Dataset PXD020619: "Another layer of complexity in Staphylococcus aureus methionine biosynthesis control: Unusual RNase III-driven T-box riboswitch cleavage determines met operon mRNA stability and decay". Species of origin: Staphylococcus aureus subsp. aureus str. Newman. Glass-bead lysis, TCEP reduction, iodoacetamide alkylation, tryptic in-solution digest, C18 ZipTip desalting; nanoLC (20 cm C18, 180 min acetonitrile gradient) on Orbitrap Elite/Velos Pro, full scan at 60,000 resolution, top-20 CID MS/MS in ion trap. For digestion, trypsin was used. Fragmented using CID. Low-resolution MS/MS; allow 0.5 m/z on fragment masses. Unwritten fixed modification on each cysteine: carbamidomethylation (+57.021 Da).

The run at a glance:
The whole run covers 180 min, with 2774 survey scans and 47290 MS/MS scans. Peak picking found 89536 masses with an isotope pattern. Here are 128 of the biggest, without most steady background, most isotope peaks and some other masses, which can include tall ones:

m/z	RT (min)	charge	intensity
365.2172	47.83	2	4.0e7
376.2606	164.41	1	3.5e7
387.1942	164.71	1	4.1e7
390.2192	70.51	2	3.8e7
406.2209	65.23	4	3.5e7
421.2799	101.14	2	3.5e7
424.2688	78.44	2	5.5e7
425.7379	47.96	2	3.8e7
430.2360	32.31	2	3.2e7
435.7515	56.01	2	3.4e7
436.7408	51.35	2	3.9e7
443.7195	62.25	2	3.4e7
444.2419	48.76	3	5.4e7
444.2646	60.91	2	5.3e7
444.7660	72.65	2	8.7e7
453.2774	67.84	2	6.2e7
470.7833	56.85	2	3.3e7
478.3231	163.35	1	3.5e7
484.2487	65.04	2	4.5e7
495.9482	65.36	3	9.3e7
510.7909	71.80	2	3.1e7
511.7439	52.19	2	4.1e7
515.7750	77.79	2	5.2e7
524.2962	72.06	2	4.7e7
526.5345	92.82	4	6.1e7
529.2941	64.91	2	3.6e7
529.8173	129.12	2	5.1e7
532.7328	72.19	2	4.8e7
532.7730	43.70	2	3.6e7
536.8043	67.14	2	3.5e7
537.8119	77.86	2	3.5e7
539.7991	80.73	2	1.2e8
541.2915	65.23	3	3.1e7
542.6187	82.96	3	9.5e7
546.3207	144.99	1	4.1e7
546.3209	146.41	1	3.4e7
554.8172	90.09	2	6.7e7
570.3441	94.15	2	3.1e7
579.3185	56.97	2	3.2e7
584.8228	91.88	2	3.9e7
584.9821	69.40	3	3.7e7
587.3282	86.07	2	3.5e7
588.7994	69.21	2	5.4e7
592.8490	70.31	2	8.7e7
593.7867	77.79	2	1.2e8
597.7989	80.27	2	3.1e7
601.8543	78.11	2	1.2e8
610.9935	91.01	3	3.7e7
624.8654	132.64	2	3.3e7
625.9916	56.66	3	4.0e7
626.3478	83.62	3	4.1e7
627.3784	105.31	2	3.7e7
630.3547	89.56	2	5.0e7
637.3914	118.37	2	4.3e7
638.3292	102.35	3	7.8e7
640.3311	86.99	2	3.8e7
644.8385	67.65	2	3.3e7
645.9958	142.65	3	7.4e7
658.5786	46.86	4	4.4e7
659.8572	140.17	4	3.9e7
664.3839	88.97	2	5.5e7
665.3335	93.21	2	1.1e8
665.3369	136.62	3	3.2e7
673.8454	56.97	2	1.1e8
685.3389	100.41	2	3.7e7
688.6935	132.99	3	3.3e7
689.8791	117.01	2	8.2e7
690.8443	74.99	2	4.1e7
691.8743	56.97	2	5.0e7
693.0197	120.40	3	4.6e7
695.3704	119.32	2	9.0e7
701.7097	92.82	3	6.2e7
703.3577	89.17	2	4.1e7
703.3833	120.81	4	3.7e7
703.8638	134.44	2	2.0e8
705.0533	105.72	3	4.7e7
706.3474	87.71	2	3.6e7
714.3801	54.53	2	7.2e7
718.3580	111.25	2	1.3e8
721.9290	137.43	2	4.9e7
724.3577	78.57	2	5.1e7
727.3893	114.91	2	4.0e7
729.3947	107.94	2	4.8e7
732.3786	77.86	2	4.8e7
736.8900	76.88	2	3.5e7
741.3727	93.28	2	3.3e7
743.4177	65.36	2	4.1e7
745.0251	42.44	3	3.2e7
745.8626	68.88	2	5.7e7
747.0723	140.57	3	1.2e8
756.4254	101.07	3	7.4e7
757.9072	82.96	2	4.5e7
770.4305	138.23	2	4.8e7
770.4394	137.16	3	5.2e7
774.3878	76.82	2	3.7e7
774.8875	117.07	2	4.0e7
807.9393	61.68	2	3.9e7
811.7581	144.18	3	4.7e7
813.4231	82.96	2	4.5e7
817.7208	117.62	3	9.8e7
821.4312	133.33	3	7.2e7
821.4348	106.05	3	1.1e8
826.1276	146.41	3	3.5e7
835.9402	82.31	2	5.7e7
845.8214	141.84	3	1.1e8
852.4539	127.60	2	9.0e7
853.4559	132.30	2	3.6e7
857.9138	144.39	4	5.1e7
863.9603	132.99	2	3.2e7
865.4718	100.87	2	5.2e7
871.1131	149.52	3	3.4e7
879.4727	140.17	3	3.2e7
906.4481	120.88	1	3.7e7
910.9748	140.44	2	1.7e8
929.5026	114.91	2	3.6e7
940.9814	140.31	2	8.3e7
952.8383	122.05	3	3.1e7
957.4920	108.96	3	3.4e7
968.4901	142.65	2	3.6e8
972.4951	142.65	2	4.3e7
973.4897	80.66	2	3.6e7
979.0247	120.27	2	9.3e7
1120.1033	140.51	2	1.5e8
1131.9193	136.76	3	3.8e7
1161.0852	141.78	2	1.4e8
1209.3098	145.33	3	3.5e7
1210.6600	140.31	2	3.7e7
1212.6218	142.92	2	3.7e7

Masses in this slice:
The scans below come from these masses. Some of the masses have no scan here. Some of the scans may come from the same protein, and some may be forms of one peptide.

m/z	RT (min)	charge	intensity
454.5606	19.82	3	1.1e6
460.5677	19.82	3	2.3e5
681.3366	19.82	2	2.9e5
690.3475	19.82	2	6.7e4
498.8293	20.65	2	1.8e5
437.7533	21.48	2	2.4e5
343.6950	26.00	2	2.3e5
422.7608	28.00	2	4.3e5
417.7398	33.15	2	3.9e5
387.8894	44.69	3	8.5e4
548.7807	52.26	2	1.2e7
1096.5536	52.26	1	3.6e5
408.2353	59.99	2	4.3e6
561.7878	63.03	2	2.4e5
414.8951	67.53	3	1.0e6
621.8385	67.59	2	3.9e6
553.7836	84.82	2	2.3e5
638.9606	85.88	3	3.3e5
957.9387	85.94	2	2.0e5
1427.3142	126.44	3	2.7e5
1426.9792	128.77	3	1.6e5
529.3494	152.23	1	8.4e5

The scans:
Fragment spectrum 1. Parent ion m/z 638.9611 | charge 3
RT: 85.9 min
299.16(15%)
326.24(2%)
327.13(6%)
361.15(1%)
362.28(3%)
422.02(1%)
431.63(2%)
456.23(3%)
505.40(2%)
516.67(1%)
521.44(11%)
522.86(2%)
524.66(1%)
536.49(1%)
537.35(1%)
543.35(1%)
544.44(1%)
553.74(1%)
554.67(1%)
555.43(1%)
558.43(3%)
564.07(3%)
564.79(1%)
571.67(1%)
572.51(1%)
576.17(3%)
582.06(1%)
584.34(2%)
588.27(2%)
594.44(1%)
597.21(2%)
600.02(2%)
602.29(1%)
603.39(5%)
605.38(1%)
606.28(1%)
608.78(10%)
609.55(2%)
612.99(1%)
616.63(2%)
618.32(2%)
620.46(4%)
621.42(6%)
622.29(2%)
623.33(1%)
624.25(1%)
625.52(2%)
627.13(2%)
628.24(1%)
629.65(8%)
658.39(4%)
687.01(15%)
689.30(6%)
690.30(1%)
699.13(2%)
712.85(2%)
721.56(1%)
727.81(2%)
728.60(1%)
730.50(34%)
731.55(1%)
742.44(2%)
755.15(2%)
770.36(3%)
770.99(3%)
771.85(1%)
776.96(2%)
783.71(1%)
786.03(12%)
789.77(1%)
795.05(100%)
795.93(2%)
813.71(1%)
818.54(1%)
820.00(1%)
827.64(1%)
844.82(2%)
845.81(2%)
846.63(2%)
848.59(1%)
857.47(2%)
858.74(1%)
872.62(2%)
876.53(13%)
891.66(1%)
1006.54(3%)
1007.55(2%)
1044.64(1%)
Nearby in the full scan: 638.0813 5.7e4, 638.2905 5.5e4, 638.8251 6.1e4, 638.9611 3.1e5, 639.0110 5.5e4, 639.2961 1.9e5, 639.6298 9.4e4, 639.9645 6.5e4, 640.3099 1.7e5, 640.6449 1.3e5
Labelled peaks:
a2	299.16
b2	327.13
b3	456.23
y10(2+)	558.43
y11(2+)	608.78
y12(2+)	658.39
y13(2+)	687.01
b6	699.13
y14(2+)	730.50
y15-18(2+)	786.03
y15(2+)	795.05
y16(2+)	876.53
Matches: {"YYESGVTAGDFMGAYKR": "99%"}

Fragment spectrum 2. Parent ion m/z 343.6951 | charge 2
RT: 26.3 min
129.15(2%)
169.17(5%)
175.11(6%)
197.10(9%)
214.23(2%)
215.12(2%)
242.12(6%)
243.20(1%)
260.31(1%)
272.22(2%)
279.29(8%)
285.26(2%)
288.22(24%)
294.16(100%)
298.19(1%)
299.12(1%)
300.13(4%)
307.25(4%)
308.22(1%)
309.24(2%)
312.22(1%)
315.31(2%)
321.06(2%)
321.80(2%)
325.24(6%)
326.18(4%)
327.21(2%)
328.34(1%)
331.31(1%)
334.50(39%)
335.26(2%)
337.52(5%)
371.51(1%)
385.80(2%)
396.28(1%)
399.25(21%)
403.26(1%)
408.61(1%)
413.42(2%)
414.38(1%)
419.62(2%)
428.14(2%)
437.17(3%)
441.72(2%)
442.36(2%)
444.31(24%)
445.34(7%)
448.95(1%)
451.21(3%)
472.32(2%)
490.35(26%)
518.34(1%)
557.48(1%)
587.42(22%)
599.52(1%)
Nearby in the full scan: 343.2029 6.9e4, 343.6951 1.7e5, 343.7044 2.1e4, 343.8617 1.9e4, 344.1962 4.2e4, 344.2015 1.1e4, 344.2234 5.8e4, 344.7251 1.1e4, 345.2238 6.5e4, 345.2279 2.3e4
Labelled peaks: no ion series assigned
Matches: unassigned

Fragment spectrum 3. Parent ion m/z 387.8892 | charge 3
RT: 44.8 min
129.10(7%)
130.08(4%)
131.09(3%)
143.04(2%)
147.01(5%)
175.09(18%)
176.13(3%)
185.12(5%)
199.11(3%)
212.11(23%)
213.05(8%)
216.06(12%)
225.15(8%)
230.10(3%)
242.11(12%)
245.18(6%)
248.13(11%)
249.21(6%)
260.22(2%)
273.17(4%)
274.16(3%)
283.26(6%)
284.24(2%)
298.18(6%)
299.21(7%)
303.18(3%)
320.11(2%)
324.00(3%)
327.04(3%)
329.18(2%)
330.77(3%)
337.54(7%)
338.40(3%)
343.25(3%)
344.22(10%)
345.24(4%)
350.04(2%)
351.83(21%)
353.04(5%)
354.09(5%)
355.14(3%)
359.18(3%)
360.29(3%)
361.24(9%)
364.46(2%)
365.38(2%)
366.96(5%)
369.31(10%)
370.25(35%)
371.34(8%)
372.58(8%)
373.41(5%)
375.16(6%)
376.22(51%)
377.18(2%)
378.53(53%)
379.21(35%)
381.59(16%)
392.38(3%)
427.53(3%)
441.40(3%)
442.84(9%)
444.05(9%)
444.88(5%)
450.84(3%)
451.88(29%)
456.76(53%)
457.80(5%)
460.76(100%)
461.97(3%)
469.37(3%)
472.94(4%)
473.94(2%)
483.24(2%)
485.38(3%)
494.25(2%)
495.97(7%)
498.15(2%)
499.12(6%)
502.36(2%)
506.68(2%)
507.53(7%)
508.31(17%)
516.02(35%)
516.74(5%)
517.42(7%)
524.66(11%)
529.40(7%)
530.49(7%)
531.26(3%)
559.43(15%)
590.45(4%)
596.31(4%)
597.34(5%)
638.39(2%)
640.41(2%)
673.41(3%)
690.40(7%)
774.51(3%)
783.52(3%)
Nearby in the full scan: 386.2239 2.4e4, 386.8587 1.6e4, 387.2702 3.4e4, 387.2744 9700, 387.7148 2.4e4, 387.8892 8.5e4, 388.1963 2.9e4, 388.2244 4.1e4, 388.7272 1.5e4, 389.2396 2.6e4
Labelled peaks:
b2	242.11
y2	260.22
b5(2+)	351.83
b3-18	361.24
b3	379.21
b7-18(2+)	442.84
b7(2+) or y7-18(2+)	451.88
y7(2+)	460.76
b8(2+)	508.31
y8-18(2+)	516.02
y8(2+)	524.66
y5	597.34
y6	783.52
Matches: {"LQHWHSLLK": "99%"}

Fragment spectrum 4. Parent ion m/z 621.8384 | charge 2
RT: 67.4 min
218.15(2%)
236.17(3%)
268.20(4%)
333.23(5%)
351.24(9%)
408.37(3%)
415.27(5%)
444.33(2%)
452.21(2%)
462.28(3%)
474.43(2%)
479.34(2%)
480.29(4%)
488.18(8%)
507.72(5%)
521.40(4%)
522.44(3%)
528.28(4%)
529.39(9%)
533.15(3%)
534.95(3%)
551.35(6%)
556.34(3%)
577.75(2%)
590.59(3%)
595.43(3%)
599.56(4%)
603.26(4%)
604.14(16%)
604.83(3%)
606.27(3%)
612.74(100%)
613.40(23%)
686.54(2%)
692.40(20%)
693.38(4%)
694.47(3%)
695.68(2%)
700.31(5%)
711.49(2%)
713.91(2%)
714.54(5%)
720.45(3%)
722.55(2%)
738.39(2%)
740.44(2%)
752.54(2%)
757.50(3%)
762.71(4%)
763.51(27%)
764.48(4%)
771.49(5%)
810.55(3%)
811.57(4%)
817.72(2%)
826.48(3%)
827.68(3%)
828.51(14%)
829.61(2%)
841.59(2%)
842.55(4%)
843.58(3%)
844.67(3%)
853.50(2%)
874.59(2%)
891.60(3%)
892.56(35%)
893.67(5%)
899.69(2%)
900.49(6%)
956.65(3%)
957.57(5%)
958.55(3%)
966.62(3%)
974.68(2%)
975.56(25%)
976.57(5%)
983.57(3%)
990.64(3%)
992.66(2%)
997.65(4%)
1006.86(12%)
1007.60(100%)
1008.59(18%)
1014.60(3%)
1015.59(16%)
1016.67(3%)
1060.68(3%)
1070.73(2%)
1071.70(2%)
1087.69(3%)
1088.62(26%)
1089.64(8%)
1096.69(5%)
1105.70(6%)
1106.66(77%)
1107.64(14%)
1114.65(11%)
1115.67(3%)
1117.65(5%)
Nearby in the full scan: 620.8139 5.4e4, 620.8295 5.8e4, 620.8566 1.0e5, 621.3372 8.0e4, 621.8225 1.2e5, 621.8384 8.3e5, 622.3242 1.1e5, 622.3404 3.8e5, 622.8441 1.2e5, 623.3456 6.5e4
Labelled peaks:
b2-18	218.15
b2	236.17
y2	268.20
b3-18	333.23
b3	351.24
y3	415.27
b4-18	462.28
b4	480.29
y4	529.39
b5	551.35
p-18(2+)	612.74
y5	692.40
y5 iso1	693.38
y6	763.51
y6 iso1	764.48
b7-18	810.55
b7	828.51
b7 iso1	829.61
y7-18	874.59
y7	892.56
y7 iso1	893.67
b8-18	957.57
b8	975.56
b8 iso1	976.57
y8	1007.60
y8 iso1	1008.59
b9	1088.62
y9	1106.66
y9 iso1	1107.64
Matches: {"K(+8.01)VDEAYNFLK(+8.01)": "99%"}

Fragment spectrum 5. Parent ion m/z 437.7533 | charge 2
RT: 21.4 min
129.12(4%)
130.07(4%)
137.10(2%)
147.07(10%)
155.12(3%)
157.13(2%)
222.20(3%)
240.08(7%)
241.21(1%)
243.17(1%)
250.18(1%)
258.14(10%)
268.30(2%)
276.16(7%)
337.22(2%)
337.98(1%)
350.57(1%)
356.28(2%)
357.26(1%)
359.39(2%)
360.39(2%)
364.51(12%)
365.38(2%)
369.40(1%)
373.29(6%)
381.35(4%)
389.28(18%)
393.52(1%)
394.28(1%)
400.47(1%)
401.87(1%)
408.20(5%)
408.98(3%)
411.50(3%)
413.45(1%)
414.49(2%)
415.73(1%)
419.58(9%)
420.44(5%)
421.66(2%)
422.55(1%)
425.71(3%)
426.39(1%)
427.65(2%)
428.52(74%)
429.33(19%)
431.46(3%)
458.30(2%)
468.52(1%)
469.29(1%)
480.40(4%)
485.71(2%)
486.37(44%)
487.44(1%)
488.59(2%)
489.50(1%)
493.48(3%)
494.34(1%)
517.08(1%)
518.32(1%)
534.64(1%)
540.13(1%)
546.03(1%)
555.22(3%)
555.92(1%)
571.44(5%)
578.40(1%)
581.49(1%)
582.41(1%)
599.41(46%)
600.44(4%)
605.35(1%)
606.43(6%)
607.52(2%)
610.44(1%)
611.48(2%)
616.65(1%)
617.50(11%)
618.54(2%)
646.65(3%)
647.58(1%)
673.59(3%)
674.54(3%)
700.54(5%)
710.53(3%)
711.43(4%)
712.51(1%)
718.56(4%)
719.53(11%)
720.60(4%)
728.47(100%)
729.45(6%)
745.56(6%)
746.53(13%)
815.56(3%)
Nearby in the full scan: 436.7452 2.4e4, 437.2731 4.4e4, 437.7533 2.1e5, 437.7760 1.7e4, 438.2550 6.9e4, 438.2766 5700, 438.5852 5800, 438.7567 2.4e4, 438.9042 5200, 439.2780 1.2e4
Labelled peaks:
y1	147.07
y2-18	258.14
y2	276.16
y3	389.28
p-18(2+)	428.52
b4	486.37
b4 iso1	487.44
a5	571.44
b5	599.41
b5 iso1	600.44
b6-17	711.43
b6-17 iso1	712.51
y6	718.56
b6	728.47
b6 iso1	729.45
Matches: {"RISEIEK": "98%"}

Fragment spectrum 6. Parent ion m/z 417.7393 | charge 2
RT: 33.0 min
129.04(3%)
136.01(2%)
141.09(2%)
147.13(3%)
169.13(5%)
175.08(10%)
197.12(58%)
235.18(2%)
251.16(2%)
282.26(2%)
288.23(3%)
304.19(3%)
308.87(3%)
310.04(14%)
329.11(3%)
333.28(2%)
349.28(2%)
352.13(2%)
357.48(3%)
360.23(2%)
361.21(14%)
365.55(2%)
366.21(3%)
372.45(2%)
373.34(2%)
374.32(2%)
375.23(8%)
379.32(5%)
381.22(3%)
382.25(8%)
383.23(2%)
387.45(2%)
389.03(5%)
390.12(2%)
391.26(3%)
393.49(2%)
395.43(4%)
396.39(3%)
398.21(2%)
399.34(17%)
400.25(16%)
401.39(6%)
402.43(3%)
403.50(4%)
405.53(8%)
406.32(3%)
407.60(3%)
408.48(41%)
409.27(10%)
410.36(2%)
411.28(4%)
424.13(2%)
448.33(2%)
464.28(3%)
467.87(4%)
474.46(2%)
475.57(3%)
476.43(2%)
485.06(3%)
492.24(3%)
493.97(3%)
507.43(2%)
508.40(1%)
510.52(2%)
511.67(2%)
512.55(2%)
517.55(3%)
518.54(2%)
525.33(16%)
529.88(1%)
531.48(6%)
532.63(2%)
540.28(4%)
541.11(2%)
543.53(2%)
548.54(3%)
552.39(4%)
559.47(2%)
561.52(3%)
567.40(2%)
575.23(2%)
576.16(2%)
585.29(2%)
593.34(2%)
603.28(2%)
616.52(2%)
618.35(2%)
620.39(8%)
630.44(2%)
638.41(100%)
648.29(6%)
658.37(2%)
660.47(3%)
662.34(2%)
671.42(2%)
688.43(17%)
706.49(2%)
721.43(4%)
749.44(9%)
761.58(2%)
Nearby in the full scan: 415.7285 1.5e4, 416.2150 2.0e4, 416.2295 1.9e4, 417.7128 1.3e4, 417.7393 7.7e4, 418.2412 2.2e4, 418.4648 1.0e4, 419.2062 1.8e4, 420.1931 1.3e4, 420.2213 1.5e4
Labelled peaks:
y1	147.13
a2	169.13
b2	197.12
y2 or b3	310.04
p-18(2+)	408.48
b4	411.28
y4 or b5	525.33
y5-18	620.39
y5	638.41
b6	688.43
Matches: {"(+26.02)-GLLTNYK": "65%", "(+26.02)-GILTNYK": "25%"}
Leucine and isoleucine cannot be told apart here.

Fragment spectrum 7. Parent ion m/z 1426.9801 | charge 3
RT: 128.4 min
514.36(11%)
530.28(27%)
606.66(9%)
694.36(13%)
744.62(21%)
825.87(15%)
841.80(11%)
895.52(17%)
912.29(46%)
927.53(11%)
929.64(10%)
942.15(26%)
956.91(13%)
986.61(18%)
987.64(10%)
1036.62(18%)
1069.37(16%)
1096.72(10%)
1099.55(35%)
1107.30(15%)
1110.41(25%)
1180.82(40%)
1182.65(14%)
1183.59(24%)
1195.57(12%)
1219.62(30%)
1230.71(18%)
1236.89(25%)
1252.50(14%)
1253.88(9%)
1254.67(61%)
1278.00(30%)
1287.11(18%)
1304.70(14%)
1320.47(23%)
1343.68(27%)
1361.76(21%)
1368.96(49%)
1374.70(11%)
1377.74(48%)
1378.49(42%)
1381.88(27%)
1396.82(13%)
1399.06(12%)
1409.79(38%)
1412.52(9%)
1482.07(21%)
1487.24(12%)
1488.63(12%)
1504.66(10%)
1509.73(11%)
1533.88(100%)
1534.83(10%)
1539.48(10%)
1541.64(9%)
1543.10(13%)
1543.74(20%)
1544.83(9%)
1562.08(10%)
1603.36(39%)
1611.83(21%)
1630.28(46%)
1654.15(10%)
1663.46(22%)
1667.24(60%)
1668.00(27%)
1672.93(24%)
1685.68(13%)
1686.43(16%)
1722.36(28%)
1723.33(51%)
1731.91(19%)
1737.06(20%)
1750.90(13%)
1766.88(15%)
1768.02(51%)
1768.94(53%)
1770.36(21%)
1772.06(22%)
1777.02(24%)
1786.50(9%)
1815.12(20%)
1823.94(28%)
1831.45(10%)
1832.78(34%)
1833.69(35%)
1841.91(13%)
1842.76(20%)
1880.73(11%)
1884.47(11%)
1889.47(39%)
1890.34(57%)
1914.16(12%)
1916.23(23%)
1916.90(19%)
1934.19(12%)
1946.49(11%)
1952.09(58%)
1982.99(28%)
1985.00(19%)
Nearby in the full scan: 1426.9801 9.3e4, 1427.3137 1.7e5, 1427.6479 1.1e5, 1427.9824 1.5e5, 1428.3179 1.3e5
Labelled peaks:
b9	929.64
y20(2+)	1183.59
b12-18	1195.57
y22(2+)	1254.67
b35(3+)	1278.00
y24(2+)	1368.96
y12	1409.79
y27(2+)	1533.88
b15	1543.74
b15 iso1	1544.83
y29(2+)	1611.83
b16	1672.93
y15	1766.88
y32(2+)	1768.02
y33(2+)	1832.78
b18	1842.76
y34(2+)	1889.47
b35(2+)	1916.23
Matches: {"MADAILEGQQGVSNEEVAAEQNIDLDEKEKSEETEATEE": "90%"}

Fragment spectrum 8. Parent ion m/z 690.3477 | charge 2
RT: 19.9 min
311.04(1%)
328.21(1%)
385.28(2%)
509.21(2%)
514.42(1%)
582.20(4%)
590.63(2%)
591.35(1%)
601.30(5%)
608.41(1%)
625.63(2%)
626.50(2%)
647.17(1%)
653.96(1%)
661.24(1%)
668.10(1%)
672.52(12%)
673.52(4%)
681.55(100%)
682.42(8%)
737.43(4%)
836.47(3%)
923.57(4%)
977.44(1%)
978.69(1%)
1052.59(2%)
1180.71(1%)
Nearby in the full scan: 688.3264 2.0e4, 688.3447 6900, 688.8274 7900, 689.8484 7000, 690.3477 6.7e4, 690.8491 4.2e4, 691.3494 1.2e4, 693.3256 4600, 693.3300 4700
Labelled peaks:
b3	328.21
y3	385.28
y5	601.30
p-18(2+)	681.55
y6	737.43
y7	836.47
y8	923.57
Matches: {"QAQESVK(+8.01)SEAER(+10.01)": "99%"}

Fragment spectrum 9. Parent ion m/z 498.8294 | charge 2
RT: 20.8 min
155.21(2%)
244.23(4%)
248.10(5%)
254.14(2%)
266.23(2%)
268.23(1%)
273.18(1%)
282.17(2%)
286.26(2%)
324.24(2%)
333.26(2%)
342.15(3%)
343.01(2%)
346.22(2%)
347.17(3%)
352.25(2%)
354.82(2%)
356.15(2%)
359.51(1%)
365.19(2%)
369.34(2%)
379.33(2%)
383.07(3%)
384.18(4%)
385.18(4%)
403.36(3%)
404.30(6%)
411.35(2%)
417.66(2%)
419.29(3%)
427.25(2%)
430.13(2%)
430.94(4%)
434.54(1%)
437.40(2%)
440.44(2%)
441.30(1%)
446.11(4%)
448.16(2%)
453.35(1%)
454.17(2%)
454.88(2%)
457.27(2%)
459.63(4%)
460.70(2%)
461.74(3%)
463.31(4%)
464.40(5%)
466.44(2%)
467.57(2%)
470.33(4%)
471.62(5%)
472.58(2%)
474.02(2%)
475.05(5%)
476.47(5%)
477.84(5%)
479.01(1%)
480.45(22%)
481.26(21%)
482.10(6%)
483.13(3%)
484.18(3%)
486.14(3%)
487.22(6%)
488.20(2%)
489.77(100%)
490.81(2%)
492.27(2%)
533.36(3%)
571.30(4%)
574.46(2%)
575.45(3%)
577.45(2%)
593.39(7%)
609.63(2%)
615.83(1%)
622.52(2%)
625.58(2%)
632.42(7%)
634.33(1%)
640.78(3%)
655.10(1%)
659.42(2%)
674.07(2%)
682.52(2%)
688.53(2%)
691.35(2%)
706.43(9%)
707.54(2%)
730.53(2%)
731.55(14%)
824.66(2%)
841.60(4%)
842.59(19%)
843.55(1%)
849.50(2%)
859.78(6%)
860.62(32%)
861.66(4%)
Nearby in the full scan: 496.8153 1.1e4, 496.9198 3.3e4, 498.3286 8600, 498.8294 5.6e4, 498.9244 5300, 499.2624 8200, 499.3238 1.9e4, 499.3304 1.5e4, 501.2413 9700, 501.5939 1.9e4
Labelled peaks:
b2-18	248.10
b3-18	347.17
b3	365.19
y3	404.30
b4	464.40
p-18(2+)	489.77
y4	533.36
b5-18	575.45
b5	593.39
y5	632.42
b6-18	688.53
b6	706.43
b6 iso1	707.54
y6	731.55
b7-18	824.66
b7	842.59
y7	860.62
y7 iso1	861.66
Matches: {"K(+8.01)EVVELK(+8.01)K(+8.01)": "99%"}

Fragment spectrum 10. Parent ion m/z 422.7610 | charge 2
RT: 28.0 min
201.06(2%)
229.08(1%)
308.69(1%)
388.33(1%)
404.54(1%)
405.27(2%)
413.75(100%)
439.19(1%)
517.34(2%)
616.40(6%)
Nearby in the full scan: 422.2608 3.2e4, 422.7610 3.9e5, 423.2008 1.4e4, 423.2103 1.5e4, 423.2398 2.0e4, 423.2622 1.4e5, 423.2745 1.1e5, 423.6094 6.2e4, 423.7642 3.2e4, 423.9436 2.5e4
Labelled peaks:
y3	388.33
p-18(2+)	413.75
y4	517.34
y5	616.40
Matches: {"EVVELKK": "99%"}

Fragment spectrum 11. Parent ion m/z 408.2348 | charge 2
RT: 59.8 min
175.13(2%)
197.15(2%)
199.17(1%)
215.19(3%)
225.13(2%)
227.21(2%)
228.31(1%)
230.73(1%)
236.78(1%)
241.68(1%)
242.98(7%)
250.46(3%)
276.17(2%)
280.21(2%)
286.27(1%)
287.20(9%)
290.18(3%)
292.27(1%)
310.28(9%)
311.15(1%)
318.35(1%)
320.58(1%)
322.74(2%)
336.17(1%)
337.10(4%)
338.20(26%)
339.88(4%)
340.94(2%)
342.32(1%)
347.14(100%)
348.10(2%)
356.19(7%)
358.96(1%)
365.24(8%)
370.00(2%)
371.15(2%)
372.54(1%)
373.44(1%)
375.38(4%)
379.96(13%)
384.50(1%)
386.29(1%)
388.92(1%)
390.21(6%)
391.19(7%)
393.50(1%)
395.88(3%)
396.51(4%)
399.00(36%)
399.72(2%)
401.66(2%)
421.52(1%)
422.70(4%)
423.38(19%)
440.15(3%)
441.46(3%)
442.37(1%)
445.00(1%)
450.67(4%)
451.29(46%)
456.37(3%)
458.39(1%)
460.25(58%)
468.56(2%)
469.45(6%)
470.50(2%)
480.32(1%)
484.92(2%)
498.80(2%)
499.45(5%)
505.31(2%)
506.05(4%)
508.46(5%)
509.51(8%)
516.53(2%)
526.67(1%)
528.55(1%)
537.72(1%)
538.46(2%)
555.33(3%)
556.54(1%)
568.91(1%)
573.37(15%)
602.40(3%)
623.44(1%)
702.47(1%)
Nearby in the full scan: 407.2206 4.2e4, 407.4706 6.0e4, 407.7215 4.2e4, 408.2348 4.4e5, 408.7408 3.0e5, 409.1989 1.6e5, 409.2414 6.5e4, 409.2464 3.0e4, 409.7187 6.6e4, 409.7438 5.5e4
Labelled peaks: no ion series assigned
Matches: no confident match

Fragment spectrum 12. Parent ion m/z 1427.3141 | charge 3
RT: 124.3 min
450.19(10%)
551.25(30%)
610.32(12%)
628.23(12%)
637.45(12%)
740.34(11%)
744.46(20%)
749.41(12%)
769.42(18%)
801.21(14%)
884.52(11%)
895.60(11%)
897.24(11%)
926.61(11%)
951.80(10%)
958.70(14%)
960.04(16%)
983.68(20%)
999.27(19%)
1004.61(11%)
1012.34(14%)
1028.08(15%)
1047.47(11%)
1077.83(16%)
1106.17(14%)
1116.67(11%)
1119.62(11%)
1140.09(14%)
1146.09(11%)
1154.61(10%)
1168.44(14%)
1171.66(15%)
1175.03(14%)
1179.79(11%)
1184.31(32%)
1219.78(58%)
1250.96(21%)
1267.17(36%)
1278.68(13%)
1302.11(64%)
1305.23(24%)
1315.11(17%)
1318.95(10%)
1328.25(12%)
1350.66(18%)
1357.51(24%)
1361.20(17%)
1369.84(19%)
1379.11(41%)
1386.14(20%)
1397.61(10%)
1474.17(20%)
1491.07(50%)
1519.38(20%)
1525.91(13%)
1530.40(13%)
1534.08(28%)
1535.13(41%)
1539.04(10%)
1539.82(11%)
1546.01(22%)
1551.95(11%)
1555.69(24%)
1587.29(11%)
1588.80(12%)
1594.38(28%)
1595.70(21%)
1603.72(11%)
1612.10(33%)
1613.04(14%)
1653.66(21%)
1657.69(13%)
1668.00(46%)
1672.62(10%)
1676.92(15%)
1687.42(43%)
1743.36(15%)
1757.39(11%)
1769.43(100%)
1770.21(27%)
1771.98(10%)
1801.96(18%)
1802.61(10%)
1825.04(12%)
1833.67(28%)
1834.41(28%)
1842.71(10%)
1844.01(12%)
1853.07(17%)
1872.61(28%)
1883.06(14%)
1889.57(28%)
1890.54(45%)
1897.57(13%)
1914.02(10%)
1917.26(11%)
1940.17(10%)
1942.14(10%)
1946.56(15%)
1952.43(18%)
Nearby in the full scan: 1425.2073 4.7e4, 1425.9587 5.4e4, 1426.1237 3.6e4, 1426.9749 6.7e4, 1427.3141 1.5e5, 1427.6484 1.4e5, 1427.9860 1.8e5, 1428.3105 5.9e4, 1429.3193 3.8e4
Labelled peaks:
b7	744.46
b8	801.21
y19(2+)	1119.62
y32(3+)	1179.79
y20(2+)	1184.31
y21(2+)	1219.78
b14-17	1397.61
y26(2+)	1491.07
y27(2+)	1534.08
y29(2+)	1612.10
y14	1653.66
b16 or b31(2+)	1672.62
b17	1771.98
y33(2+)	1833.67
b19	1914.02
y35(2+)	1946.56
Matches: {"MADAILEGQQGVSNEEVAAEQN(+0.98)IDLDEKEKSEETEATEE": "25%", "MADAILEGQQGVSNEEVAAEQ(+0.98)NIDLDEKEKSEETEATEE": "10%"}
Localization is not certain.

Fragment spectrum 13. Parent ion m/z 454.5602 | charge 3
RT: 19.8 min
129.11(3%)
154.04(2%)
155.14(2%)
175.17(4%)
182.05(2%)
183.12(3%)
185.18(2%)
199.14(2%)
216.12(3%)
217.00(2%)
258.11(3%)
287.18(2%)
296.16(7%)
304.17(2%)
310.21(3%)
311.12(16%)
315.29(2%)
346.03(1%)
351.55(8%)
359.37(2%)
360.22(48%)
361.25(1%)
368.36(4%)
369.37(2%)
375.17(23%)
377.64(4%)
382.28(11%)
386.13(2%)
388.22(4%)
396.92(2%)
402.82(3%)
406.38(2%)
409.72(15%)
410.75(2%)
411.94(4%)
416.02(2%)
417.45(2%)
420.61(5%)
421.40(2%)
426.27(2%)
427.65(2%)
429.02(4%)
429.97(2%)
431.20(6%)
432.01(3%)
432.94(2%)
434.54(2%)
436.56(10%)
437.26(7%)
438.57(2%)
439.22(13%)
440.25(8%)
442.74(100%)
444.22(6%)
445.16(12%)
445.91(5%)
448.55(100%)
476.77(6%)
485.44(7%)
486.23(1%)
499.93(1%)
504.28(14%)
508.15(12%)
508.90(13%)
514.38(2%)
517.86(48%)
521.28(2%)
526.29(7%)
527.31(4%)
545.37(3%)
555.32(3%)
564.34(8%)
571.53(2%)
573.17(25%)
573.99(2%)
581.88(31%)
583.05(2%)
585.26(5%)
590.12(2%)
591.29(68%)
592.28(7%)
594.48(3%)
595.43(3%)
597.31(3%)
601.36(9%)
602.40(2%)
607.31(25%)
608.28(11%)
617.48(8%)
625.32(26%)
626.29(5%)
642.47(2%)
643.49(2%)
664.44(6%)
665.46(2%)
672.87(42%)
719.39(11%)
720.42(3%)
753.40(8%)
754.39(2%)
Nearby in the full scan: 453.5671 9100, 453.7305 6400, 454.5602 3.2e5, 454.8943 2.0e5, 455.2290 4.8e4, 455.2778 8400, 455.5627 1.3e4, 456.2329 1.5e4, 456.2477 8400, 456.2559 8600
Labelled peaks:
y1	175.17
y2	304.17
b3-17	311.12
y6(2+)	360.22
y3	375.17
y7(2+)	409.72
b4-18	439.22
p-18(3+)	448.55
y4	504.28
y9-18(2+)	508.90
y9(2+)	517.86
y10(2+)	581.88
y5	591.29
y5 iso1	592.28
b6-18	625.32
b6-18 iso1	626.29
y6	719.39
y6 iso1	720.42
b7-18	753.40
b7-18 iso1	754.39
Matches: {"QAQESVKSEAER": "99%"}

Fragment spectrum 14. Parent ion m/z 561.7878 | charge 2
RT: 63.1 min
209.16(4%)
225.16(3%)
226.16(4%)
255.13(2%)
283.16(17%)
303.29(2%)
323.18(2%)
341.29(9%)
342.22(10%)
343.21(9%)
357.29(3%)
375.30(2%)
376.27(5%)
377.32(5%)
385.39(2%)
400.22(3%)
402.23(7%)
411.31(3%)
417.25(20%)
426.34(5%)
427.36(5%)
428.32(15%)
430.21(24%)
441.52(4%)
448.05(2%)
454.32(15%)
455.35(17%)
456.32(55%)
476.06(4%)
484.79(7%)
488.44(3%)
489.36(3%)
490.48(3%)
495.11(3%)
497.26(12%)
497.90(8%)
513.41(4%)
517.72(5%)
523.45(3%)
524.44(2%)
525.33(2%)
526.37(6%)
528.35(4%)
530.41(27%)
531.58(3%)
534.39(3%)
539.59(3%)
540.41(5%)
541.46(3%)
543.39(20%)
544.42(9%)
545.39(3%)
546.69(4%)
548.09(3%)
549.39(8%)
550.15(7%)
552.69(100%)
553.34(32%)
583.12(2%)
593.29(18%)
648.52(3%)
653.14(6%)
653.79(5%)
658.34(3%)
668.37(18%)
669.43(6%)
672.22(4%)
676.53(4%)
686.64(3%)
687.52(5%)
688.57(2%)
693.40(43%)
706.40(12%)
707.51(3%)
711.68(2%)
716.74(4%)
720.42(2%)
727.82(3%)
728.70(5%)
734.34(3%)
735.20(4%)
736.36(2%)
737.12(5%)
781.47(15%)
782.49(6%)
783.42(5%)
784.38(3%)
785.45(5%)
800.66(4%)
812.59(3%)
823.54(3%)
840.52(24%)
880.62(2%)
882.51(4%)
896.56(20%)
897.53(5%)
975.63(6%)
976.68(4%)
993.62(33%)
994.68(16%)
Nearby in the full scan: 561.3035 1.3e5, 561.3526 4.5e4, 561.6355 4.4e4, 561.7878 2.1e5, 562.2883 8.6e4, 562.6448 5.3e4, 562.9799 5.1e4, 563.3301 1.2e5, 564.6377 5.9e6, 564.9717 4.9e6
Labelled peaks: no ion series assigned
Matches: no reliable match

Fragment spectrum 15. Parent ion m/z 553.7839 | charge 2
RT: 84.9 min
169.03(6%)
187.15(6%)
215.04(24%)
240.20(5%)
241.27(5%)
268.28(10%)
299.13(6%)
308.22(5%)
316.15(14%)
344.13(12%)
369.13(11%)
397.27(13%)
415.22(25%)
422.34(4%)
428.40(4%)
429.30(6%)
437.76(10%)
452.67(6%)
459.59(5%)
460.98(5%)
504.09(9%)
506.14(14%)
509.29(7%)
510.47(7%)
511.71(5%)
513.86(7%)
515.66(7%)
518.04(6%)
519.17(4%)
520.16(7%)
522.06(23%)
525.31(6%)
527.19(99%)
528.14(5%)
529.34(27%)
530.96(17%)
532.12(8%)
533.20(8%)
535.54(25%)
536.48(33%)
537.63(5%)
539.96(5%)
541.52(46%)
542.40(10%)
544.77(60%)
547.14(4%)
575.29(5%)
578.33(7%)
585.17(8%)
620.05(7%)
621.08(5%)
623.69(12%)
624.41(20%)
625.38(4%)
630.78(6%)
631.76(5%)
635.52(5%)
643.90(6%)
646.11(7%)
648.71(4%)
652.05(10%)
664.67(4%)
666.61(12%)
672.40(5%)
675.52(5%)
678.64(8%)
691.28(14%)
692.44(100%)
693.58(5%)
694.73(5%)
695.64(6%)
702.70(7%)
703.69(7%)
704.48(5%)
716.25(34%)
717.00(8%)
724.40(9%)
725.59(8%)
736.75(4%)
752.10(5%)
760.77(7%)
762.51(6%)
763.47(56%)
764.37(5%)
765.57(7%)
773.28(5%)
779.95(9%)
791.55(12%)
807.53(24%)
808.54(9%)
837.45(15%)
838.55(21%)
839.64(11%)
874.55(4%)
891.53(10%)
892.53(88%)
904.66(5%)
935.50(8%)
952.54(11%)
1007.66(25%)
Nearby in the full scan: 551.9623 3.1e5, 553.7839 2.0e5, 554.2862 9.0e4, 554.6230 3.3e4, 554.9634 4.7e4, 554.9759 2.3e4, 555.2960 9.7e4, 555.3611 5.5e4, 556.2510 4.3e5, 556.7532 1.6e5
Compared with scan 4, this peptide measures about 136.11 Da lighter. The peaks in common include that scan's y2, y4, y5, y6, y7 and y8. Shifted by that mass: scan 4's b3 to 215.04 (b2 here), b4 to 344.13 (b3 here), b9 to 952.54 (b8 here).
Labelled peaks:
a2	187.15
b2	215.04
y2	268.28
a3	316.15
b3	344.13
y3-18 or b4-18	397.27
b4 or y3	415.22
y4	529.34
p-18(2+)	544.77
b5	578.33
y5	692.44
y5 iso1	693.58
y6	763.47
y6 iso1	764.37
y7-18	874.55
y7	892.53
b8-17	935.50
b8	952.54
y8	1007.66
Matches: {"VDEAYNFLK(+8.01)": "99%"}

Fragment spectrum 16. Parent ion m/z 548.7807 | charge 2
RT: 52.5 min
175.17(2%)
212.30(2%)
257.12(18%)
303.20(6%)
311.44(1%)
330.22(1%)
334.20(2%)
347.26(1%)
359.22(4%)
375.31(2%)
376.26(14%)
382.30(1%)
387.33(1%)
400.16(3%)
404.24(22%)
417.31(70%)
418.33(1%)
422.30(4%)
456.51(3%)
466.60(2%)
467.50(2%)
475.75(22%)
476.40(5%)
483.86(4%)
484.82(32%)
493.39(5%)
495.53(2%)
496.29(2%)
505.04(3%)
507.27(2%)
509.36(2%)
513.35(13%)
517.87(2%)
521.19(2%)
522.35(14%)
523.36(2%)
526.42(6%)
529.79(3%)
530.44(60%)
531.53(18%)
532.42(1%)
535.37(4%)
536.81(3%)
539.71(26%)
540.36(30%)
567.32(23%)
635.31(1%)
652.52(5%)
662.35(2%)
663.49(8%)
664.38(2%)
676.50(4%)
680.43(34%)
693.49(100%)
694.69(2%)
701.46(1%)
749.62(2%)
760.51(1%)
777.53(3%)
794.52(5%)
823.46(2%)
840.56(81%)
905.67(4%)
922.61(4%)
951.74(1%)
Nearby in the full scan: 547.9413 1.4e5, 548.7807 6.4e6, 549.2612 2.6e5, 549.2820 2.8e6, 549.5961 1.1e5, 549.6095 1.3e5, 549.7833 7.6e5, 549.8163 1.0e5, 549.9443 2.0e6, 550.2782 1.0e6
Labelled peaks:
b3	257.12
y2	303.20
a4	376.26
b4	404.24
y3	417.31
y3 iso1	418.33
y7(2+)	484.82
y4-17 or y8(2+)	513.35
y4	530.44
y4 iso1	531.53
p-18(2+)	539.71
b5	567.32
a6	652.52
b6-18	662.35
b6-17	663.49
b6-17 iso1	664.38
y5-17	676.50
b6	680.43
y5	693.49
y5 iso1	694.69
b7-17	777.53
b7	794.52
y6-17	823.46
y6	840.56
b8	922.61
Matches: {"AGQFYINQR": "99%"}

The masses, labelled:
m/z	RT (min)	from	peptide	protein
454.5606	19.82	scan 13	QAQESVKSEAER	rpsB
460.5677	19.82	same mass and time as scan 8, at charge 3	QAQESVK(+8.01)SEAER(+10.01)	rpsB
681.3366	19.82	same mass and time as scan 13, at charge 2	QAQESVKSEAER	rpsB
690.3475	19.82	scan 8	QAQESVK(+8.01)SEAER(+10.01)	rpsB
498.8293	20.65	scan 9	K(+8.01)EVVELK(+8.01)K(+8.01)	rpsB
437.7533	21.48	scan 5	RISEIEK	rpsB
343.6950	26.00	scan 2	unlabelled	-
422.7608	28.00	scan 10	EVVELKK	rpsB
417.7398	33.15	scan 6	(+26.02)-GLLTNYK (I or L uncertain)	rpsB
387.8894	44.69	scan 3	LQHWHSLLK	Hydrolase in agr operon (P55177)
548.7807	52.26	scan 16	AGQFYINQR	rpsB
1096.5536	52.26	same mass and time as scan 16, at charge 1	AGQFYINQR	rpsB
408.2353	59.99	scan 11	unlabelled	-
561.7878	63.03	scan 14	unlabelled	-
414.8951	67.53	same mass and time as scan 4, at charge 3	K(+8.01)VDEAYNFLK(+8.01)	rpsB
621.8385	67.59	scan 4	K(+8.01)VDEAYNFLK(+8.01)	rpsB
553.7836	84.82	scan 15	VDEAYNFLK(+8.01)	rpsB
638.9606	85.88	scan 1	YYESGVTAGDFMGAYKR	NWMN_0963
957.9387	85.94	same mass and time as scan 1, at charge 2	YYESGVTAGDFMGAYKR	NWMN_0963
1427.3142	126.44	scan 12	MADAILEGQQGVSNEEVAAEQN(+0.98)IDLDEKEKSEETEATEE (only a guess)	rpsB, if the peptide is right
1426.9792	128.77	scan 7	MADAILEGQQGVSNEEVAAEQNIDLDEKEKSEETEATEE	rpsB
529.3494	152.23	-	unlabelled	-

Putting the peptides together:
- Scans 4, 5, 6, 7, 8, 9, 10, 13, 15 and 16: 9 peptides of Small ribosomal subunit protein uS2 (rpsB, A6QGF6). These scans cover residues 49-58, 75-95, 99-105, 113-119, 132-139 and 217-255 of its 255 residues. Scan 12 may belong here too.